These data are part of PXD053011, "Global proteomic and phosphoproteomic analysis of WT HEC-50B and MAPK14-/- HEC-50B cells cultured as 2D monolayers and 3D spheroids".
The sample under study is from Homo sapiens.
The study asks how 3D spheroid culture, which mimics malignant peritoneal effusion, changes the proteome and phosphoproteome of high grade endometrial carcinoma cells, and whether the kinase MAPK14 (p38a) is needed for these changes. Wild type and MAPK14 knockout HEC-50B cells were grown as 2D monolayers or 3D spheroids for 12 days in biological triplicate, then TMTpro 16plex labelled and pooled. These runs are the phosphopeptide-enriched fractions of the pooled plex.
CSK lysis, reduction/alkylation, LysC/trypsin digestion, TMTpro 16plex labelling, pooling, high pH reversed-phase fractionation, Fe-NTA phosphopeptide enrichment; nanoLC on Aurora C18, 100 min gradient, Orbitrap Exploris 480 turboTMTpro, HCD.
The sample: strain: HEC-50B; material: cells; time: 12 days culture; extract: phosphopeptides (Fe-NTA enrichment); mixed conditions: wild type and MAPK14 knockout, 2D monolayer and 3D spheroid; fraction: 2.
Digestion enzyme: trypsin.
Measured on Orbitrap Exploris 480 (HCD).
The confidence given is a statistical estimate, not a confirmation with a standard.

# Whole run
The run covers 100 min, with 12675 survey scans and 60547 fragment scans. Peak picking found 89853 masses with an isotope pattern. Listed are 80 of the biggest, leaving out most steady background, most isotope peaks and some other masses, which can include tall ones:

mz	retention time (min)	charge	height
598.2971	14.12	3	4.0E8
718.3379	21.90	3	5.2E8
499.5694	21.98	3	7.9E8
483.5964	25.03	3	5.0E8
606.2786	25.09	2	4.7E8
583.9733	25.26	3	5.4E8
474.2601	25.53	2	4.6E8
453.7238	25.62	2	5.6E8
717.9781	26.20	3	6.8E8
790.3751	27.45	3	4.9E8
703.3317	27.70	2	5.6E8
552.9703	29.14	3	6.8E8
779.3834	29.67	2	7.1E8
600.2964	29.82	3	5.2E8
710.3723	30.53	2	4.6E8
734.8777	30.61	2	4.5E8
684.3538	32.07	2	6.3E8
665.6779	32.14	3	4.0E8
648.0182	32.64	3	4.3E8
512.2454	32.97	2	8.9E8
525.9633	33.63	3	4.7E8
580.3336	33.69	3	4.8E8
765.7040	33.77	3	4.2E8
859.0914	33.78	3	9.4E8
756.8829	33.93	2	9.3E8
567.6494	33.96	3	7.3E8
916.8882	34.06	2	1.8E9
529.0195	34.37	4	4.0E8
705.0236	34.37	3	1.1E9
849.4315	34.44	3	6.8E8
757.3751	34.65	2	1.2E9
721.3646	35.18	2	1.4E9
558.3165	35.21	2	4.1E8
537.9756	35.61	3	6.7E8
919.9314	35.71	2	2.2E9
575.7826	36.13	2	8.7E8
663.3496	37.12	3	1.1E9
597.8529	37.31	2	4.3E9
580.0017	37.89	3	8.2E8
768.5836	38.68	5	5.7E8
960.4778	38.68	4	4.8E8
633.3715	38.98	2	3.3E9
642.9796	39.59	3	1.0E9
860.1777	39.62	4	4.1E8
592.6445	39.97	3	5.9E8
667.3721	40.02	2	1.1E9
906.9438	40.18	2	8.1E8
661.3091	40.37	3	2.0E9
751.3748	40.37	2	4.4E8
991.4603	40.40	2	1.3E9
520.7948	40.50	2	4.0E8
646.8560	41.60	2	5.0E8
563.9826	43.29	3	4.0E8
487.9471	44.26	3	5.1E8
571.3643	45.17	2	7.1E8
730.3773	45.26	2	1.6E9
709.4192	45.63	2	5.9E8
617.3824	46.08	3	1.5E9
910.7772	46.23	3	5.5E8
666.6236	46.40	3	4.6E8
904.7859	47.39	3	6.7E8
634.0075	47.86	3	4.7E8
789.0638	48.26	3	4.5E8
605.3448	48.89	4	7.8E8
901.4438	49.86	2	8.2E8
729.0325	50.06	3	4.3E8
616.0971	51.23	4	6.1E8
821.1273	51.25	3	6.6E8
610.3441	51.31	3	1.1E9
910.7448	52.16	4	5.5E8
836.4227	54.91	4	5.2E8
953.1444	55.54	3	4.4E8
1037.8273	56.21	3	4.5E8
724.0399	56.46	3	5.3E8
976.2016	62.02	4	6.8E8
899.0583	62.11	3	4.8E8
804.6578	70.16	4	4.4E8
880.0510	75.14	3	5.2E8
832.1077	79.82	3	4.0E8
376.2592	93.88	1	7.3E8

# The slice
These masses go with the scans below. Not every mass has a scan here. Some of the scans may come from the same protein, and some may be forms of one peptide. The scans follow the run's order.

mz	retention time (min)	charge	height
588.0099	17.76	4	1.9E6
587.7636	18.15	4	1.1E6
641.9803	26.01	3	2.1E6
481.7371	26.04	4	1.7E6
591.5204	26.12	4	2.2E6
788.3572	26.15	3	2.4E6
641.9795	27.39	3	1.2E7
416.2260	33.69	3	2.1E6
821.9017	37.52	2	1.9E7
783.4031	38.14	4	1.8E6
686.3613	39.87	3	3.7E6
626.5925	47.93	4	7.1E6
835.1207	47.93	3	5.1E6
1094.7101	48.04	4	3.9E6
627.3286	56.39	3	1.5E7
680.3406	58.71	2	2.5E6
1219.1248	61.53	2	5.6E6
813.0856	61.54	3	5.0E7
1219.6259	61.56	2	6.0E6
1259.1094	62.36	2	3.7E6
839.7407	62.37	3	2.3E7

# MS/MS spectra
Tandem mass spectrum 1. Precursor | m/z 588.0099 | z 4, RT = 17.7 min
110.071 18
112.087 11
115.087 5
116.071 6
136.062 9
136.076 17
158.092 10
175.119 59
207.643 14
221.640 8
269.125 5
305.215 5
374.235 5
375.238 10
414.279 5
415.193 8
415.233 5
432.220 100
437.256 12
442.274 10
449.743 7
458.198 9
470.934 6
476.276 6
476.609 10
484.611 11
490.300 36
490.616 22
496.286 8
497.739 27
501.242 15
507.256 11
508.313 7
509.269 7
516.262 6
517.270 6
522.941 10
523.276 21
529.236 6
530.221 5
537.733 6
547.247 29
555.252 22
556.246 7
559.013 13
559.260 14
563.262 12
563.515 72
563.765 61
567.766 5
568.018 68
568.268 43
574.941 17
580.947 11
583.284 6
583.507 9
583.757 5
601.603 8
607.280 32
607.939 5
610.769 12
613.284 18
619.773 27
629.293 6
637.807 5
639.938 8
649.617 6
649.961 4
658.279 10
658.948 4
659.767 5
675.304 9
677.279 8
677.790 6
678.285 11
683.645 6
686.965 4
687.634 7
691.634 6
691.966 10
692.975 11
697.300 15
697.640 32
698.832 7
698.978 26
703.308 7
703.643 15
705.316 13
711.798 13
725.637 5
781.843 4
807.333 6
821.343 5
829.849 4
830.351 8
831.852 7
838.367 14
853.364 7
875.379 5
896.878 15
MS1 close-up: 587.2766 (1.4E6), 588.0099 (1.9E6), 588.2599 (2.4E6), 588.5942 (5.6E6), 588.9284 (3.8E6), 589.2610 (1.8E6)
Proposed sequence: [TMTpro]-HSGSRS[Phospho]DEDRYQN[Deamidated]GAER [likely]
Source protein: Pre-mRNA-splicing factor CWC22 homolog (CWC22, Q9HCG8), if the peptide is right
Fragment matches:
- 432.220: y4
- 563.515: precursor-98(4+)
- 563.765: precursor-98(4+) M+1
- 175.119: y1
- 547.247: y5
- 619.773: y10(2+)
- 497.739: y8(2+)
- 555.252: y9(2+)
- 110.071: immonium H
- 136.076: immonium Y
- 838.367: y7
- 711.798: y12-98(2+)
- 610.769: y10-18(2+)
- 678.285: b9(2+)
- 507.256: b7-98(2+)
- 112.087: immonium R-17
- 442.274: b1
- 158.092: y1-17
- 658.279: y6-17
- 675.304: y6
- 583.507: precursor-18(4+)
- 639.938: b13(3+)
- 601.603: b12(3+)
- 221.640: b1(2+)
- 415.193: y4-17
- 449.743: b6-98(2+)
- 556.246: b7(2+)
- 529.236: y5-18
- 629.293: b9-98(2+)
- 415.233: b5(2+)
- 583.757: precursor-17(4+)
- 530.221: y5-17
- 305.215: tag ion
- 414.279: a1
- 725.637: b16(3+)
- 821.343: y7-17
- 658.948: b14(3+)

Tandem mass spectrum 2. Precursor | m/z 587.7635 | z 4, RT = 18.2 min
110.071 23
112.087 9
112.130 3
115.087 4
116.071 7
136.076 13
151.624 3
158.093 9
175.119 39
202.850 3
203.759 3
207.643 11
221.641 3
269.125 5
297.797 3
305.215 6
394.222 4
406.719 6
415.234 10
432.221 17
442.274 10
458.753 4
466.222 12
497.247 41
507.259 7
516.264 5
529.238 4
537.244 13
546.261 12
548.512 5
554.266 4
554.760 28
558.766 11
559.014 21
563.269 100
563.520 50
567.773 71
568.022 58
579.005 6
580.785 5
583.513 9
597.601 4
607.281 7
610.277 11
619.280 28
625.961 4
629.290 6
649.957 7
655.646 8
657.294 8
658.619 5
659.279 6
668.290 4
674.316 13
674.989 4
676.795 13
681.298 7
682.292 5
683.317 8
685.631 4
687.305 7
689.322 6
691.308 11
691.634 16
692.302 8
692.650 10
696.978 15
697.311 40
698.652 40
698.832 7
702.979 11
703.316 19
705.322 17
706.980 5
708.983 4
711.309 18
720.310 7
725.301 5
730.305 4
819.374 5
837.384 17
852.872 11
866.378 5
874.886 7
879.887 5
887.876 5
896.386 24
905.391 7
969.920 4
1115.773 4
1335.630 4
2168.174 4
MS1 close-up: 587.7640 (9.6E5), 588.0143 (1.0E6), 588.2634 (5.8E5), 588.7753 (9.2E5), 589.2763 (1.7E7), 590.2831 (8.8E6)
Proposed sequence: [TMTpro]-HSGSRS[Phospho]DEDRYQNGAER [likely] / [TMTpro]-HS[Phospho]GSRSDEDRYQNGAER [unlikely] / [TMTpro]-HSGS[Phospho]RSDEDRYQNGAER [unlikely]
The fragments leave the site open.
Source protein: Pre-mRNA-splicing factor CWC22 homolog (CWC22, Q9HCG8)
Fragment matches (first sequence):
- 563.269: precursor-98(4+)
- 563.520: precursor-98(4+) M+1
- 497.247: y8(2+)
- 175.119: y1
- 619.280: y10(2+)
- 554.760: y9(2+)
- 110.071: immonium H
- 711.309: y12-98(2+)
- 837.384: y7
- 432.221: y4
- 674.316: y6
- 136.076: immonium Y
- 676.795: y11(2+)
- 546.261: y5
- 610.277: y10-18(2+)
- 415.234: b5(2+)
- 442.274: b1
- 583.513: precursor-17(4+)
- 158.093: y1-17
- 112.087: immonium R-17
- 657.294: y6-17
- 507.259: b7-98(2+)
- 305.215: tag ion
- 629.290: b9-98(2+)
- 406.719: b5-17(2+)
- 658.619: b14(3+)
- 819.374: y7-18
- 682.292: b15(3+)
- 529.238: y5-17
- 221.641: b1(2+)

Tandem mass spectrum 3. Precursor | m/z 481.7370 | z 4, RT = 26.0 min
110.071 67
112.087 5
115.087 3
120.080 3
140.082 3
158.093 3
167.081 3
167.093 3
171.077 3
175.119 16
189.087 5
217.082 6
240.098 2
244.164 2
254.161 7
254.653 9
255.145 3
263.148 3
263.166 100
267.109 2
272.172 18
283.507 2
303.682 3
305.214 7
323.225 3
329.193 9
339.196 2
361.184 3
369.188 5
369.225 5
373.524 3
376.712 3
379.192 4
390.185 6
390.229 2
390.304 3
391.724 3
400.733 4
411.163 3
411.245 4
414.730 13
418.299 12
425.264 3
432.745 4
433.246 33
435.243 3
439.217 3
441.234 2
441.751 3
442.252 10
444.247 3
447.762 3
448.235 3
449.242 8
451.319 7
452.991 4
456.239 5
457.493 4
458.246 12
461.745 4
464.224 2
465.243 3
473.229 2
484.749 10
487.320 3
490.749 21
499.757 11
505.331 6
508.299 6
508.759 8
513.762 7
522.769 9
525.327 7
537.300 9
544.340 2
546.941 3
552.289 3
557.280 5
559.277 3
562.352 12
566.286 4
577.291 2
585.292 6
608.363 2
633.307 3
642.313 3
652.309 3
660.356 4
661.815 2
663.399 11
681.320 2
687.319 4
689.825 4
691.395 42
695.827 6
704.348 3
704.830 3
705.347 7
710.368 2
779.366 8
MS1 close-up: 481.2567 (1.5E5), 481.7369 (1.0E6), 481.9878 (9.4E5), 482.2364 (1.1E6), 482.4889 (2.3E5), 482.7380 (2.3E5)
Proposed sequence: [TMTpro]-LSGEHSESST[Phospho]PRPR [probable]
Source protein: Pogo transposable element with ZNF domain (POGZ, Q7Z3K3)
Fragment matches:
- 263.166: y4(2+)
- 110.071: immonium H
- 691.395: b4
- 272.172: y2
- 175.119: y1
- 414.730: b5(2+)
- 418.299: b1
- 458.246: b6(2+)
- 562.352: b3
- 499.757: y9-98(2+)
- 663.399: a4
- 522.769: b7(2+)
- 254.653: y4-17(2+)
- 449.242: b6-18(2+)
- 305.214: tag ion
- 254.161: y2-18
- 525.327: y4
- 513.762: b7-18(2+)
- 217.082: int(SE)
- 508.299: y4-17
- 505.331: b2
- 557.280: b8-18(2+)
- 189.087: int(SE-28)
- 112.087: immonium R-17
- 456.239: y8-98(2+)
- 411.245: y3-17
- 566.286: b8(2+)
- 158.093: y1-17
- 390.304: a1
- 411.163: int(SGEH)
- 487.320: b2-18
- 704.830: y13-98(2+)
- 255.145: y2-17
- 544.340: b3-18
- 608.363: y5-98
- 267.109: int(EH)

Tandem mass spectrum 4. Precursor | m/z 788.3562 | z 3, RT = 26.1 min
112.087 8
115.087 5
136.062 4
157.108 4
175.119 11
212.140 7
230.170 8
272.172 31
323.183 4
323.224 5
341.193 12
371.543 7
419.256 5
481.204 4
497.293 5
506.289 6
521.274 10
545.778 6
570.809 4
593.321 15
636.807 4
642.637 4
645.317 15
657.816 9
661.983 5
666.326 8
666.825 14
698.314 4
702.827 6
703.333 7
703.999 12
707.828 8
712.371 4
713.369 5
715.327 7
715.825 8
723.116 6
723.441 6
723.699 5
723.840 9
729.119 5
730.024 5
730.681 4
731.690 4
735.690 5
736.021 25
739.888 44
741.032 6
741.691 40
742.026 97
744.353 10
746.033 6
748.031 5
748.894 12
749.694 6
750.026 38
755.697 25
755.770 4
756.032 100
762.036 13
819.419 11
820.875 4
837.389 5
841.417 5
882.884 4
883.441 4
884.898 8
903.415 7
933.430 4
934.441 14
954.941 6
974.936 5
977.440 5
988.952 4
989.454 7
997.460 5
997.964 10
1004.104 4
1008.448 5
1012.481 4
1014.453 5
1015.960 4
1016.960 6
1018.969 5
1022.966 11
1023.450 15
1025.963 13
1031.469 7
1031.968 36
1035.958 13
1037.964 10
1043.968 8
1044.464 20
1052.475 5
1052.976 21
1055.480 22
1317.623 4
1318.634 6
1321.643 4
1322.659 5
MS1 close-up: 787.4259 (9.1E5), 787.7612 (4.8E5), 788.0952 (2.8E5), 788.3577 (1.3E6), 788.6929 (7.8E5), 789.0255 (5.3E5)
Proposed sequence: [TMTpro]-NSSPEDRYEEQERS[Phospho]PR [confident]
Source protein: Pre-mRNA-splicing factor CWC22 homolog (CWC22, Q9HCG8)
Fragment matches:
- 272.172: y2
- 755.697: precursor-98(3+)
- 593.321: b3
- 934.441: b6
- 341.193: y3-98
- 819.419: b5
- 175.119: y1
- 997.964: b14-98(2+) M+1
- 723.840: y11-98(2+)
- 112.087: immonium R-17
- 884.898: b12(2+)
- 666.326: y10-98(2+)
- 715.825: y10(2+) M+1
- 715.327: y10(2+)
- 545.778: b7(2+)
- 506.289: b2
- 419.256: b1
- 497.293: y4-98
- 997.460: b14-98(2+)
- 1012.481: y8-98
- 883.441: y7-98
- 157.108: y1-18

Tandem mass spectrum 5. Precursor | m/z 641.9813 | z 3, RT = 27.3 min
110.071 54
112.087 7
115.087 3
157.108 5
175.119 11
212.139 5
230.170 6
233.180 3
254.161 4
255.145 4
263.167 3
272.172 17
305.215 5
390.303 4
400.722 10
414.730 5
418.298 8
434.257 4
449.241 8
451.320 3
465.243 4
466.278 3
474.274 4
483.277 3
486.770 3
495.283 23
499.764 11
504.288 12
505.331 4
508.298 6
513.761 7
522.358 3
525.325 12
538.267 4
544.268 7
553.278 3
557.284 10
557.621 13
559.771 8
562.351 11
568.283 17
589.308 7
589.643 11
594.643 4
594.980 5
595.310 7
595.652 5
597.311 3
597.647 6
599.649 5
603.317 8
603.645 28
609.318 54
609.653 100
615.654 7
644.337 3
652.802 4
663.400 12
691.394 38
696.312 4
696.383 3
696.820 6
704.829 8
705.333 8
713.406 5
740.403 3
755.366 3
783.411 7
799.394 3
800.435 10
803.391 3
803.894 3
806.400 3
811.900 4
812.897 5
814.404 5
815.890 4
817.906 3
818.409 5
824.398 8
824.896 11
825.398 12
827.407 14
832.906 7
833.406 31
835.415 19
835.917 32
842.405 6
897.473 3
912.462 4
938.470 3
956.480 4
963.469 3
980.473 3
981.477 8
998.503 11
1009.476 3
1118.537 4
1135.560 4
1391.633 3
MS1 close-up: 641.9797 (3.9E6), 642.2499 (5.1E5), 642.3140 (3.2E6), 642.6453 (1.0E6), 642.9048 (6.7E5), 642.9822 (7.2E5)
Same neutral mass as scan 3, in a different charge state. A modification may sit on another residue here, which would move the fragments between the two sites. Shared peaks include that scan's b2, b3, b4, b5(2+), y1, y2, y4 and y4(2+).
Proposed sequence: [TMTpro]-LSGEHS[Phospho]ESSTPRPR [confident]
Source protein: Pogo transposable element with ZNF domain (POGZ, Q7Z3K3)
Fragment matches:
- 609.653: precursor-98(3+) M+1
- 609.318: precursor-98(3+)
- 110.071: immonium H
- 691.394: b4
- 568.283: y10-98(2+)
- 272.172: y2
- 663.400: a4
- 525.325: y4
- 175.119: y1
- 562.351: b3
- 998.503: y9-98
- 800.435: y7
- 400.722: y7(2+)
- 418.298: b1
- 449.241: b6-98(2+)
- 705.333: y13-98(2+) M+1
- 704.829: y13-98(2+)
- 513.761: b7-98(2+)
- 783.411: y7-17
- 112.087: immonium R-17
- 508.298: y4-17
- 305.215: tag ion
- 157.108: y1-18
- 414.730: b5(2+)
- 713.406: y6
- 390.303: a1
- 255.145: y2-17
- 1135.560: y10-98
- 254.161: y2-18
- 505.331: b2
- 465.243: y8(2+)
- 897.473: b6-98
- 263.167: y4(2+)
- 696.383: y6-17

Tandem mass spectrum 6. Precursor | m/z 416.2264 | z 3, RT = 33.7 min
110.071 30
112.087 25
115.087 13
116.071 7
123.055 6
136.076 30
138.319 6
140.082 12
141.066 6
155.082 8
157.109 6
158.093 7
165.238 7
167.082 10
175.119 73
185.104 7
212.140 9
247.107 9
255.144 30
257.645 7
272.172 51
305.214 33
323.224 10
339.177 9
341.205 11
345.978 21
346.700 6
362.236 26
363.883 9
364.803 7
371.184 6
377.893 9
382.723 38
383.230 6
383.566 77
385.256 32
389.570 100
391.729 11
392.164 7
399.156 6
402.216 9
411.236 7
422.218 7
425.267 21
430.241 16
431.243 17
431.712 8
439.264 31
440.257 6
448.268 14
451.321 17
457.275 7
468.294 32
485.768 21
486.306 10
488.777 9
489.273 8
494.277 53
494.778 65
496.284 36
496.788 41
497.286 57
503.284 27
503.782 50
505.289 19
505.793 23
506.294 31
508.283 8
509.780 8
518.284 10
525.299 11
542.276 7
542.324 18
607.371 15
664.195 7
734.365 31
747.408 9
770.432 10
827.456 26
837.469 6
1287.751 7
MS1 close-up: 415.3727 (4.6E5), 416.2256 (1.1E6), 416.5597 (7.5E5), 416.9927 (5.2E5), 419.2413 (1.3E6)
Proposed sequence: [TMTpro]-GYRT[Phospho]LPR [confident]
Source protein: Pleckstrin homology domain-containing family A member 5 (PLEKHA5, Q9HAU0)
Fragment matches:
- 383.566: precursor-98(3+)
- 175.119: y1
- 272.172: y2
- 382.723: b4-98(2+)
- 305.214: tag ion
- 385.256: y3
- 468.294: y4-98
- 439.264: b5-98(2+)
- 255.144: y2-17
- 136.076: immonium Y
- 362.236: b1
- 112.087: immonium R-17
- 525.299: b2
- 341.205: b3(2+)
- 431.712: b4(2+)
- 158.093: y1-17
- 157.109: y1-18

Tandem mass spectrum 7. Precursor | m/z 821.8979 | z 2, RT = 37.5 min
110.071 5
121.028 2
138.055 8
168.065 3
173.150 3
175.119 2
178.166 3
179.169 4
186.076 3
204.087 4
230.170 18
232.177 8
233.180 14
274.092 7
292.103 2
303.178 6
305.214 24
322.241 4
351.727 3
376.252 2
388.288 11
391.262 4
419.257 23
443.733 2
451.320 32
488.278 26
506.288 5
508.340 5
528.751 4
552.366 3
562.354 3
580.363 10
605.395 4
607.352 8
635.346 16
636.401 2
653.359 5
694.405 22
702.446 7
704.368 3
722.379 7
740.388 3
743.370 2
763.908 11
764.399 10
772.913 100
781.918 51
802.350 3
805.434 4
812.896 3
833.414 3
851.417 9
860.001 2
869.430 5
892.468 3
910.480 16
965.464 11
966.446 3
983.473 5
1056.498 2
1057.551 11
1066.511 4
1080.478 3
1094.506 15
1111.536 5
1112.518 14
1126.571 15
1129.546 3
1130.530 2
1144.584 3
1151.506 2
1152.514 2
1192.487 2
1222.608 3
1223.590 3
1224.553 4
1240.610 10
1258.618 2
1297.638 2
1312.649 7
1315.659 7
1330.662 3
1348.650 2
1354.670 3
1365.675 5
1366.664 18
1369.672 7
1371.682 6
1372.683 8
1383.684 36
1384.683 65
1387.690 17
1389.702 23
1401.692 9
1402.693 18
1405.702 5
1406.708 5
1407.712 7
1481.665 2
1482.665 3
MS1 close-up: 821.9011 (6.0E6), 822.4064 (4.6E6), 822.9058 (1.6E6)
Proposed sequence: [TMTpro]-NS[Phospho]FSENEK[TMTpro] [likely] / [TMTpro]-NSFS[Phospho]ENEK[TMTpro] [unlikely]
The fragments leave the site open.
Source protein: Pre-mRNA-splicing factor CWC22 homolog (CWC22, Q9HCG8)
Fragment matches (first sequence):
- 772.913: precursor-98(2+)
- 451.320: y1
- 488.278: b2-98
- 305.214: tag ion
- 419.257: b1
- 694.405: y3
- 910.480: y5
- 635.346: b3-98
- 1094.506: b7-98
- 1126.571: y7-98
- 1057.551: y6
- 965.464: b6-98
- 580.363: y2
- 851.417: b5-98
- 722.379: b4-98
- 391.262: a1
- 1224.553: y7
- 805.434: y4-18
- 892.468: y5-18
- 562.354: y2-18
- 802.350: b4-18
- 812.896: precursor-18(2+)
- 1192.487: b7

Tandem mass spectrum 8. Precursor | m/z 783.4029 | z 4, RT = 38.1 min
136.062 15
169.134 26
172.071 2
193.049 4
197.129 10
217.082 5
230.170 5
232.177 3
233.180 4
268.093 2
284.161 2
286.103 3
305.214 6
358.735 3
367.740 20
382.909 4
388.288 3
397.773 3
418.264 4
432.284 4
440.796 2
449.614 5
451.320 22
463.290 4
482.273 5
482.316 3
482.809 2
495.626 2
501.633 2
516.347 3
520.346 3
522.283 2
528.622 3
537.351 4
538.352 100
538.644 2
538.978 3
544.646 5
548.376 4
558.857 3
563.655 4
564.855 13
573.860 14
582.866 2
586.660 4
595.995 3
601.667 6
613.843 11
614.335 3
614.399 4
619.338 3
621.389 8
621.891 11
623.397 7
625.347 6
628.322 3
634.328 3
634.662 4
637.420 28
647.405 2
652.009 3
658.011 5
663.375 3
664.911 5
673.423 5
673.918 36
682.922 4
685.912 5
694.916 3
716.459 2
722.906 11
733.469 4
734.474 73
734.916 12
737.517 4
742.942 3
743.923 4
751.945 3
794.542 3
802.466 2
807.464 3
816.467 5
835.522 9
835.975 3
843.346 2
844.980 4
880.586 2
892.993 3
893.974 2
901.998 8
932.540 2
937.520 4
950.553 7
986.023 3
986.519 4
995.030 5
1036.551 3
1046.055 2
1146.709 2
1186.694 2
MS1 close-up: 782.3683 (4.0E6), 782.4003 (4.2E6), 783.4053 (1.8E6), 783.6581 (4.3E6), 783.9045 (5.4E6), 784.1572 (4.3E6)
Proposed sequence: not identified

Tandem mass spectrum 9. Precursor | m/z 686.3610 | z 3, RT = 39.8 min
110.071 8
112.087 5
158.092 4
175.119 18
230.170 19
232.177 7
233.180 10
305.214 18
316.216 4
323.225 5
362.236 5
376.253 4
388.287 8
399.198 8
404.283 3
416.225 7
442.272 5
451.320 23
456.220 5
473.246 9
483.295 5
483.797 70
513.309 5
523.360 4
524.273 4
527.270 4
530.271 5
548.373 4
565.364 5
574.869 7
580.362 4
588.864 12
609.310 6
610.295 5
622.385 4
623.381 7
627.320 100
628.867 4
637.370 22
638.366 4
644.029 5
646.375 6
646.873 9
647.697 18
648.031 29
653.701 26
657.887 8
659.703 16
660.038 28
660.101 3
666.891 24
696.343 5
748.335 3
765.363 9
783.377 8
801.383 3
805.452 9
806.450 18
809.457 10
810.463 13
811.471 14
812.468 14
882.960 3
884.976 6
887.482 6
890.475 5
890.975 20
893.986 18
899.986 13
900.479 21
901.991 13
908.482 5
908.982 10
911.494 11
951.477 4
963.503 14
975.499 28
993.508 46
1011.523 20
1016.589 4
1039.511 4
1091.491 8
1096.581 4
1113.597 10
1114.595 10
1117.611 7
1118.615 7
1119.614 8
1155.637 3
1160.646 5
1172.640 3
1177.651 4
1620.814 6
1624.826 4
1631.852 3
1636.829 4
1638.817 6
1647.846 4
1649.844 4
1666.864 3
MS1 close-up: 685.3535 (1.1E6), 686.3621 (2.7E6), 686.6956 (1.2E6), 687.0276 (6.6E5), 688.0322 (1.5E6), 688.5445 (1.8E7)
Proposed sequence: [TMTpro]-GGK[TMTpro]DPLSS[Phospho]PGGPGSR [probable] / [TMTpro]-GGK[TMTpro]DPLS[Phospho]SPGGPGSR [unlikely]
The fragments leave the site open.
Source protein: Echinoderm microtubule-associated protein-like 3 (EML3, Q32P44)
Fragment matches (first sequence):
- 627.320: y7
- 483.797: b4(2+)
- 993.508: y11-98
- 653.701: precursor-98(3+)
- 666.891: b8-98(2+)
- 175.119: y1
- 305.214: tag ion
- 588.864: b6(2+)
- 473.246: y5
- 1091.491: y11
- 399.198: y4-17
- 783.377: y9-98
- 623.381: b7-18(2+)
- 416.225: y4
- 609.310: y7-18
- 1638.817: y13
- 1620.814: y13-18
- 610.295: y7-17
- 696.343: y8-98
- 530.271: y6
- 456.220: y5-17
- 112.087: immonium R-17
- 362.236: b1
- 158.092: y1-17
- 1624.826: b11-17

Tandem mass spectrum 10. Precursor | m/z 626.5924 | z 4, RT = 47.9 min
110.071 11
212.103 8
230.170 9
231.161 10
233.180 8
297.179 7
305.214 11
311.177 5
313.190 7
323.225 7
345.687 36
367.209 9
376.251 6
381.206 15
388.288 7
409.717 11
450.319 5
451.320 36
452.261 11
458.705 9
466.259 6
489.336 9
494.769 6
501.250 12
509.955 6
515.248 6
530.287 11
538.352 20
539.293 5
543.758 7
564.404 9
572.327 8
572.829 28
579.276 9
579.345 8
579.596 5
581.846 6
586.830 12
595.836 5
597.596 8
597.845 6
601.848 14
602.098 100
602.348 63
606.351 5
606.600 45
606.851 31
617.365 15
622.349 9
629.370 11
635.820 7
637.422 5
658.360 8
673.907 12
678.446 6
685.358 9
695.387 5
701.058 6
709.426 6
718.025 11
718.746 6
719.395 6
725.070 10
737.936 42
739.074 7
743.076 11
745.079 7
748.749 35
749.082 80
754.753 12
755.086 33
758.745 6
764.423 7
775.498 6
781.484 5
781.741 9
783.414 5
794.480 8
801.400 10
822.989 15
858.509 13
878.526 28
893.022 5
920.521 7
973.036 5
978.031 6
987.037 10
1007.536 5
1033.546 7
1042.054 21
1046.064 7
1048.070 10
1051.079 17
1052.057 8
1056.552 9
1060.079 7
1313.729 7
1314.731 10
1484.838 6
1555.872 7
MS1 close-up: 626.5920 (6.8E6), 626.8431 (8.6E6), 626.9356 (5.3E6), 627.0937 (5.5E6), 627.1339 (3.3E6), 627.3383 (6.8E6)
Proposed sequence: [TMTpro]-RC[Carbamidomethyl]S[Phospho]AGLGALAQRPGSVSK[TMTpro] [confident]
Source protein: BTB/POZ domain-containing protein KCTD5 (KCTD5, Q9NXV2)
Fragment matches:
- 602.098: precursor-98(4+)
- 602.348: precursor-98(4+) M+1
- 737.936: y12(2+)
- 345.687: b3-98(2+)
- 451.320: y1
- 878.526: y6
- 538.352: y2
- 617.365: y9(2+)
- 381.206: b4-98(2+)
- 822.989: y14(2+)
- 858.509: y15(2+)
- 673.907: y10(2+)
- 586.830: b9-98(2+)
- 530.287: b8-98(2+)
- 305.214: tag ion
- 409.717: b5-98(2+)
- 231.161: b1(2+)
- 458.705: b5(2+)
- 579.276: b8(2+)
- 622.349: b10-98(2+)
- 794.480: y13(2+)
- 313.190: int(LAQ)
- 764.423: b12-98(2+)
- 543.758: b7(2+)
- 635.820: b9(2+)
- 978.031: b17-98(2+)
- 709.426: y11(2+)
- 494.769: b7-98(2+)
- 515.248: b6(2+)
- 581.846: y8(2+)
- 466.259: b6-98(2+)
- 893.022: y16-98(2+)
- 637.422: y3
- 311.177: b2(2+)
- 973.036: y17-98(2+)

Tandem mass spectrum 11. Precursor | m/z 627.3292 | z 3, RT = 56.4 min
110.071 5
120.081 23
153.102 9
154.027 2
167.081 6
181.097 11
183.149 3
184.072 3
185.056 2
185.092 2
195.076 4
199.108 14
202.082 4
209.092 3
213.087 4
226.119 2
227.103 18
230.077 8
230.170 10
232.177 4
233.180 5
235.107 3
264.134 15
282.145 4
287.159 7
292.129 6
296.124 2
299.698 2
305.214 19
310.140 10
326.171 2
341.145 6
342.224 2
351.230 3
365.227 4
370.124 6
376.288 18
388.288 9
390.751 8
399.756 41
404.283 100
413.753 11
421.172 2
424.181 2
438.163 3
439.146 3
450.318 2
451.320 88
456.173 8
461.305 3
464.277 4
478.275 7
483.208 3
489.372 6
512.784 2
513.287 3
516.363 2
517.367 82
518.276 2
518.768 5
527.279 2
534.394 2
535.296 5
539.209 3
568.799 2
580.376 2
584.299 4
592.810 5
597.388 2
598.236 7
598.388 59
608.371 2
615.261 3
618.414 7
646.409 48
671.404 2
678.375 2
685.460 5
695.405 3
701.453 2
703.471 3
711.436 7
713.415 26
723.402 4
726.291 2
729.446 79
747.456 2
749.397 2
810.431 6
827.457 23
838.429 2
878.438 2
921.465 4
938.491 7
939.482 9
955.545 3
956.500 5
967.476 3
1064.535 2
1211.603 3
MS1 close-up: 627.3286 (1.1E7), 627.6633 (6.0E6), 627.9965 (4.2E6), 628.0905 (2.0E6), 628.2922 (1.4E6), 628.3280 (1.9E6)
Proposed sequence: [TMTpro]-VIET[Phospho]PENDFK[TMTpro] [confident]
Source protein: Nuclear speckle splicing regulatory protein 1 (NSRP1, Q9H0G5)
Fragment matches:
- 404.283: b1
- 451.320: y1
- 517.367: b2
- 729.446: b4-98
- 598.388: y2
- 646.409: b3
- 713.415: y3
- 120.081: immonium F
- 827.457: y4
- 305.214: tag ion
- 376.288: a1
- 227.103: int(PE)
- 199.108: int(PE-28)
- 939.482: y5-17
- 456.173: int(PEND)
- 230.077: int(ND)
- 618.414: a3
- 938.491: y5-18
- 810.431: y4-17
- 341.145: int(PEN)
- 489.372: a2
- 956.500: y5
- 518.768: y6-17(2+)
- 202.082: int(ND-28)
- 955.545: b6-98
- 695.405: y3-18
- 209.092: int(PE-18)
- 518.276: y6-18(2+)
- 527.279: y6(2+)
- 568.799: y7-98(2+)
- 299.698: y2(2+)
- 580.376: y2-18

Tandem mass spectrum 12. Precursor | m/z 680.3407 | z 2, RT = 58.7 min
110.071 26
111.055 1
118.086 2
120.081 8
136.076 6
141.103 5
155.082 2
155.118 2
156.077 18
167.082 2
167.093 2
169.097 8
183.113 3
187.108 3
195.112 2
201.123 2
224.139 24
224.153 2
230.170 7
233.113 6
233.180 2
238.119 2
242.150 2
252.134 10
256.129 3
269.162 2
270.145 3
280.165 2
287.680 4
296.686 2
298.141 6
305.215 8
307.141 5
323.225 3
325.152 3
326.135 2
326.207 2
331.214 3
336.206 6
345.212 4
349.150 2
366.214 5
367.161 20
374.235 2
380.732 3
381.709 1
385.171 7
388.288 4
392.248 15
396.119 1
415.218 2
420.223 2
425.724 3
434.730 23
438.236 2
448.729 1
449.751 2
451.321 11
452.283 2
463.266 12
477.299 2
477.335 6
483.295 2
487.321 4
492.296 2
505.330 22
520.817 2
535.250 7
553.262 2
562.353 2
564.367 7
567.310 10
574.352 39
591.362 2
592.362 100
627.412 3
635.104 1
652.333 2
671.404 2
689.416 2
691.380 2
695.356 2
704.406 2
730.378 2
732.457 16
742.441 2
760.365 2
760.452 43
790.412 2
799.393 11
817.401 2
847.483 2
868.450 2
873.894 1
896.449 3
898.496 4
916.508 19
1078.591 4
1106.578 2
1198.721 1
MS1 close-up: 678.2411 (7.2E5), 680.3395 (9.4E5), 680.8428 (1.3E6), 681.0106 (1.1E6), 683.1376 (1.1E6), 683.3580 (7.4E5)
Proposed sequence: [TMTpro]-SLSPASS[Phospho]LDV [confident]
Source protein: Echinoderm microtubule-associated protein-like 3 (EML3, Q32P44)
Fragment matches:
- 592.362: b3
- 760.452: b5
- 574.352: b3-18
- 505.330: b2
- 916.508: b7-98
- 732.457: a5
- 392.248: b1
- 169.097: int(PA)
- 305.215: tag ion
- 564.367: a3
- 477.335: a2
- 233.113: y2
- 141.103: int(PA-28)
- 487.321: b2-18
- 183.113: int(LS-18)
- 256.129: int(SPA)
- 689.416: b4
- 671.404: b4-18
- 201.123: int(LS)
- 118.086: y1
- 238.119: int(SPA-18)
- 415.218: y4-98
- 847.483: b6
- 742.441: b5-18
- 396.119: int(S[Phospho]LD)

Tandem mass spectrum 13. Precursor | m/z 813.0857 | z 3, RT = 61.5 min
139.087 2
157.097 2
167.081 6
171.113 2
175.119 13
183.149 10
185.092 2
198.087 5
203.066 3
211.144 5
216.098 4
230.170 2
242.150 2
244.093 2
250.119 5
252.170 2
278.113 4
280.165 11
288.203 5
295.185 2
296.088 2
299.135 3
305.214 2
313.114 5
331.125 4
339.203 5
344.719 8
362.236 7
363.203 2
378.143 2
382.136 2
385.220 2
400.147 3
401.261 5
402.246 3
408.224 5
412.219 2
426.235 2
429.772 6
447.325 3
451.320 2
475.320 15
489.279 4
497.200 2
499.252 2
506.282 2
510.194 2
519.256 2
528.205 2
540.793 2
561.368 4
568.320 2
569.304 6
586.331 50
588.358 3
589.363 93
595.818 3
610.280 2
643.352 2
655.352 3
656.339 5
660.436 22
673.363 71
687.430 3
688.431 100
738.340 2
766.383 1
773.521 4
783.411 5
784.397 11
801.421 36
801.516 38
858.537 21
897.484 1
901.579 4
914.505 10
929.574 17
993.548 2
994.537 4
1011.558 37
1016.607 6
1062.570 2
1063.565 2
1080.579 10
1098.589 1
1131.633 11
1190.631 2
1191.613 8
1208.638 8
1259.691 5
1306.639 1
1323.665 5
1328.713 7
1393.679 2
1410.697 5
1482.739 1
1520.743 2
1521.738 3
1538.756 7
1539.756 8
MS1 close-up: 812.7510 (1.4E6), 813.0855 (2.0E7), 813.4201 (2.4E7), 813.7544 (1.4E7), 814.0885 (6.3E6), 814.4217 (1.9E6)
Proposed sequence: [TMTpro]-GLNVIGASDQS[Phospho]PLQSPSNLR [confident]
Source protein: Pleckstrin homology domain-containing family A member 5 (PLEKHA5, Q9HAU0)
Fragment matches:
- 688.431: b4
- 589.363: b3
- 673.363: y6
- 586.331: y5
- 801.516: b5
- 1011.558: y9
- 801.421: y7
- 660.436: a4
- 858.537: b6
- 929.574: b7
- 475.320: b2
- 175.119: y1
- 784.397: y7-17
- 1131.633: b9
- 914.505: y8
- 1080.579: y10-98
- 183.149: int(PL-28)
- 1208.638: y11-98
- 1539.756: y15-98 M+1
- 362.236: b1
- 1538.756: y15-98
- 1328.713: b11-98
- 569.304: y5-17
- 1016.607: b8
- 167.081: int(SP-18)
- 1410.697: y13-98
- 1259.691: b10
- 313.114: int(SDQ-18)
- 656.339: y6-17
- 783.411: y7-18
- 1323.665: y12-98
- 288.203: y2
- 198.087: int(QS-18)
- 339.203: int(PLQ)
- 211.144: int(PL)
- 773.521: a5
- 994.537: y9-17
- 331.125: int(SDQ)
- 216.098: int(QS)
- 561.368: a3
- 901.579: a7
- 489.279: y4
- 655.352: y6-18
- 402.246: y3
- 203.066: int(SD)
- 299.135: int(PSN)
- 447.325: a2
- 171.113: int(IG)
- 993.548: y9-18
- 506.282: y9(2+)
- 540.793: y10-98(2+)
- 385.220: y3-17
- 568.320: y5-18
- 426.235: int(PLQS)
- 305.214: tag ion
- 242.150: int(LQ)
- 244.093: int(DQ)
- 412.219: int(PSNL)
- 157.097: int(SP-28)
- 185.092: int(SP)
- 378.143: int(S[Phospho]PL)
- 897.484: y8-17

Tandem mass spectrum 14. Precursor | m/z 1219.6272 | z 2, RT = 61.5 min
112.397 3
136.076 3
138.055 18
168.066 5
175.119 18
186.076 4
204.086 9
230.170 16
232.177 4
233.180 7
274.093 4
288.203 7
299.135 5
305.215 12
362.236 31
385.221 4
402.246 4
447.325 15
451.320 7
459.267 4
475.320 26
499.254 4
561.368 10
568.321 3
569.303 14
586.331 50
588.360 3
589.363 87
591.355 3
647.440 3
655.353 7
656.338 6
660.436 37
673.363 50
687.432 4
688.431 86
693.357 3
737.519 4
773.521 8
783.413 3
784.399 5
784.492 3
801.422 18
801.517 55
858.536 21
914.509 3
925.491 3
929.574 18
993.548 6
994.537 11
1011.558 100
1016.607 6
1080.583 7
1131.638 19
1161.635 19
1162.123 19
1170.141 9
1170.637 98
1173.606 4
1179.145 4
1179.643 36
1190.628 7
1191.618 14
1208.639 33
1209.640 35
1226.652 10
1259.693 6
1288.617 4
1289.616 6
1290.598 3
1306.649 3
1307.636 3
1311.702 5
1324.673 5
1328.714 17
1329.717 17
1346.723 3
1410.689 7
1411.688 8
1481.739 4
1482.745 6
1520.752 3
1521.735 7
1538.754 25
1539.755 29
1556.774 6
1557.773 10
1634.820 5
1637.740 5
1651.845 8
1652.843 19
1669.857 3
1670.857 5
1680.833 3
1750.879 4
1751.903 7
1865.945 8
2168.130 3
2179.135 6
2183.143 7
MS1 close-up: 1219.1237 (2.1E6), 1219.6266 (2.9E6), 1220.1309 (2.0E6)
Proposed sequence: [TMTpro]-GLNVIGASDQS[Phospho]PLQSPSNLR as its M+1 isotope [confident]
Source protein: Pleckstrin homology domain-containing family A member 5 (PLEKHA5, Q9HAU0)
Fragment matches:
- 1011.558: y9
- 1170.637: precursor-98(2+) M+1
- 589.363: b3
- 688.431: b4
- 801.517: b5
- 586.331: y5
- 673.363: y6
- 660.436: a4
- 1209.640: y11-98 M+1
- 1208.639: y11-98
- 362.236: b1
- 1539.755: y15-98 M+1
- 475.320: b2
- 1538.754: y15-98
- 858.536: b6
- 1652.843: y16-98 M+1
- 1131.638: b9
- 801.422: y7
- 175.119: y1
- 929.574: b7
- 1328.714: b11-98
- 1329.717: b11-98 M+1
- 447.325: a2
- 569.303: y5-17
- 305.215: tag ion
- 994.537: y9-17
- 561.368: a3
- 1170.141: precursor-98(2+)
- 1651.845: y16-98
- 773.521: a5
- 1411.688: y13-98 M+1
- 1410.689: y13-98
- 1080.583: y10-98
- 288.203: y2
- 655.353: y6-18
- 1016.607: b8
- 656.338: y6-17
- 1482.745: y14-98 M+1
- 1259.693: b10
- 993.548: y9-18
- 784.399: y7-17
- 299.135: int(PSN)
- 1481.739: y14-98
- 385.221: y3-17
- 402.246: y3
- 568.321: y5-18
- 783.413: y7-18
- 784.492: b5-17
- 914.509: y8

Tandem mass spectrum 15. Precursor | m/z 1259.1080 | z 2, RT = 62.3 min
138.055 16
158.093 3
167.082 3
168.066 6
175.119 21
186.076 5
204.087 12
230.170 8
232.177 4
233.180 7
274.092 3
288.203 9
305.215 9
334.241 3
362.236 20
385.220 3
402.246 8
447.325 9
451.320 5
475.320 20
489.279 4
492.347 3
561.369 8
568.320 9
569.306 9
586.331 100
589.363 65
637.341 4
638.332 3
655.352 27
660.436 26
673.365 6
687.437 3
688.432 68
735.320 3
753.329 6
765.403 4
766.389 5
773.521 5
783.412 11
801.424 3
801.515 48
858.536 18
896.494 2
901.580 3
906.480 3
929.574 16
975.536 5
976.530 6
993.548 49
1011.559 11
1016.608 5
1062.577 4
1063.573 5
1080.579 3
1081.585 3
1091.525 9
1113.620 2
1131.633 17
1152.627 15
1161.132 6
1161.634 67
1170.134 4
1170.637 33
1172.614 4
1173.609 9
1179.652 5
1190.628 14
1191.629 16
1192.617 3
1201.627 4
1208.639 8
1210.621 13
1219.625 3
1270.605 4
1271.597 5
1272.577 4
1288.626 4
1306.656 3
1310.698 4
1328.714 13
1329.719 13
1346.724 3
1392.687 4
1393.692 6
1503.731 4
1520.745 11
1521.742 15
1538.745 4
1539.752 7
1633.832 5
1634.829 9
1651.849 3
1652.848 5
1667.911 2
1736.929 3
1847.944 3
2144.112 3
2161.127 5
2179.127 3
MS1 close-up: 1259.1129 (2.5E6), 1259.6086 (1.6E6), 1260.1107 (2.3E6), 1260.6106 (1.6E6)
Compared with scan 13, this peptide measures about 79.97 Da heavier. Recurring here: that scan's b7, b8, b9, y1, y2, y3, y4 and y5. Moved by the same mass: scan 13's y6 to 753.329, y9 to 1091.525.
Proposed sequence: [TMTpro]-GLNVIGASDQS[Phospho]PLQS[Phospho]PSNLR [probable]
Source protein: Pleckstrin homology domain-containing family A member 5 (PLEKHA5, Q9HAU0)
Fragment matches:
- 586.331: y5
- 688.432: b4
- 589.363: b3
- 993.548: y9-98
- 801.515: b5
- 655.352: y6-98
- 660.436: a4
- 175.119: y1
- 362.236: b1
- 475.320: b2
- 858.536: b6
- 1131.633: b9
- 929.574: b7
- 1329.719: b11-98 M+1
- 1328.714: b11-98
- 783.412: y7-98
- 305.215: tag ion
- 568.320: y5-18
- 1091.525: y9
- 288.203: y2
- 447.325: a2
- 569.306: y5-17
- 402.246: y3
- 561.369: a3
- 753.329: y6
- 773.521: a5
- 1016.608: b8
- 489.279: y4
- 735.320: y6-18
- 158.093: y1-17
- 901.580: a7
- 334.241: a1
- 385.220: y3-17
- 896.494: y8-98
- 1113.620: b9-18

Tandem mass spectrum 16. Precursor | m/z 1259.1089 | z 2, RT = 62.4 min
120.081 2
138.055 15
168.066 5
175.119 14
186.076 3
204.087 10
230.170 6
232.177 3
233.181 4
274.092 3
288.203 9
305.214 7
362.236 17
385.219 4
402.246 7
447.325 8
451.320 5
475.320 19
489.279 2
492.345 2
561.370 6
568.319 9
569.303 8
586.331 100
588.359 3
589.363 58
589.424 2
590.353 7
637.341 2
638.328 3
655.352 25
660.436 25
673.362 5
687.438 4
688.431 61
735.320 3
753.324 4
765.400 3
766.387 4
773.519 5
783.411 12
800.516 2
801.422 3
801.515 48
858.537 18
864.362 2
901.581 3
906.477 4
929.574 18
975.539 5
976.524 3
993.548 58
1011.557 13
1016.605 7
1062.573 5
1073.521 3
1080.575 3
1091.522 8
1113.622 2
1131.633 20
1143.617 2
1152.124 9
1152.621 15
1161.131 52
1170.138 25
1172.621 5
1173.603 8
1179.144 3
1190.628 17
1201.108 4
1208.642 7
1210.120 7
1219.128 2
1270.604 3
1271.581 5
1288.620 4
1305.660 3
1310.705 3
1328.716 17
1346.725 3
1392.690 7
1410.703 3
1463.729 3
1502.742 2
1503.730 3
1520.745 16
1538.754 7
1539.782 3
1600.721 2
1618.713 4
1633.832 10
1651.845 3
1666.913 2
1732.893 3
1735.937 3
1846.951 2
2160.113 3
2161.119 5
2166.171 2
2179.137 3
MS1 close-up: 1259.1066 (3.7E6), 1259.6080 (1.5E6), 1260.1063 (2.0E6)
The same precursor as scan 15 and at about the same time. Recurring here: that scan's b9, y1, y2, y3, y4, y5, y6 and y9.
Proposed sequence: [TMTpro]-GLNVIGASDQS[Phospho]PLQS[Phospho]PSNLR [confident]
Source protein: Pleckstrin homology domain-containing family A member 5 (PLEKHA5, Q9HAU0)
Fragment matches:
- 586.331: y5
- 688.431: b4
- 589.363: b3
- 993.548: y9-98
- 801.515: b5
- 655.352: y6-98
- 660.436: a4
- 1131.633: b9
- 475.320: b2
- 929.574: b7
- 858.537: b6
- 362.236: b1
- 1328.716: b11-98
- 175.119: y1
- 783.411: y7-98
- 288.203: y2
- 568.319: y5-18
- 569.303: y5-17
- 447.325: a2
- 1091.522: y9
- 305.214: tag ion
- 1210.120: precursor-98(2+)
- 402.246: y3
- 1016.605: b8
- 561.370: a3
- 773.519: a5
- 753.324: y6
- 1618.713: y15-98
- 385.219: y3-17
- 735.320: y6-18
- 901.581: a7
- 1073.521: y9-18
- 489.279: y4
- 1113.622: b9-18
- 1666.913: b14-98
- 864.362: y7-17

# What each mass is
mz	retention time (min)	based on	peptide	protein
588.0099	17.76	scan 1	[TMTpro]-HSGSRS[Phospho]DEDRYQN[Deamidated]GAER (uncertain)	CWC22, if the peptide is right
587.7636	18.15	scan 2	[TMTpro]-HSGSRS[Phospho]DEDRYQNGAER (site uncertain)	CWC22
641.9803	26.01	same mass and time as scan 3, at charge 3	[TMTpro]-LSGEHSESST[Phospho]PRPR	POGZ
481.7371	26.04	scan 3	[TMTpro]-LSGEHSESST[Phospho]PRPR	POGZ
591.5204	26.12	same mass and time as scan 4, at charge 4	[TMTpro]-NSSPEDRYEEQERS[Phospho]PR	CWC22
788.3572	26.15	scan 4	[TMTpro]-NSSPEDRYEEQERS[Phospho]PR	CWC22
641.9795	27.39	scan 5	[TMTpro]-LSGEHS[Phospho]ESSTPRPR	POGZ
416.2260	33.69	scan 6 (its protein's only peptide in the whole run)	[TMTpro]-GYRT[Phospho]LPR	PLEKHA5 (rests on one peptide)
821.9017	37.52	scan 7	[TMTpro]-NS[Phospho]FSENEK[TMTpro] (site uncertain)	CWC22
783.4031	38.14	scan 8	no label	-
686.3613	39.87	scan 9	[TMTpro]-GGK[TMTpro]DPLSS[Phospho]PGGPGSR (site uncertain)	EML3
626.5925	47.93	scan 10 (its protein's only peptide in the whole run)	[TMTpro]-RC[Carbamidomethyl]S[Phospho]AGLGALAQRPGSVSK[TMTpro]	KCTD5 (rests on one peptide)
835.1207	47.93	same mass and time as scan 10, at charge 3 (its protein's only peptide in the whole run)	[TMTpro]-RC[Carbamidomethyl]S[Phospho]AGLGALAQRPGSVSK[TMTpro]	KCTD5 (rests on one peptide)
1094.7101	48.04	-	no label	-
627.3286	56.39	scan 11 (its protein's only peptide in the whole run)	[TMTpro]-VIET[Phospho]PENDFK[TMTpro]	NSRP1 (rests on one peptide)
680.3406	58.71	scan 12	[TMTpro]-SLSPASS[Phospho]LDV	EML3
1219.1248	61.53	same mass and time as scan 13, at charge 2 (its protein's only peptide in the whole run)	[TMTpro]-GLNVIGASDQS[Phospho]PLQSPSNLR	PLEKHA5 (rests on one peptide)
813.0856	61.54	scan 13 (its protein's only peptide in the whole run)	[TMTpro]-GLNVIGASDQS[Phospho]PLQSPSNLR	PLEKHA5 (rests on one peptide)
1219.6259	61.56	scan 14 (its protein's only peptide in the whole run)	[TMTpro]-GLNVIGASDQS[Phospho]PLQSPSNLR as its M+1 isotope	PLEKHA5 (rests on one peptide)
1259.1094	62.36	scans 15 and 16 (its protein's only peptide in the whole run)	[TMTpro]-GLNVIGASDQS[Phospho]PLQS[Phospho]PSNLR	PLEKHA5 (rests on one peptide)
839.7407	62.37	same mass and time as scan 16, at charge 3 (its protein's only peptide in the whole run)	[TMTpro]-GLNVIGASDQS[Phospho]PLQS[Phospho]PSNLR	PLEKHA5 (rests on one peptide)

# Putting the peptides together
- Scans 2, 4 and 7: 3 peptides of Pre-mRNA-splicing factor CWC22 homolog (CWC22, Q9HCG8). These scans cover residues 26-41, 828-835 and 861-877 of its 908 residues. Scan 1 may belong here too.
- Scans 6, 13, 14, 15 and 16: 2 peptides of Pleckstrin homology domain-containing family A member 5 (PLEKHA5, Q9HAU0). These scans cover residues 457-463 and 923-942 of its 1116 residues.
- Scans 9 and 12: 2 peptides of Echinoderm microtubule-associated protein-like 3 (EML3, Q32P44). These scans cover residues 191-205 and 887-896 of its 896 residues.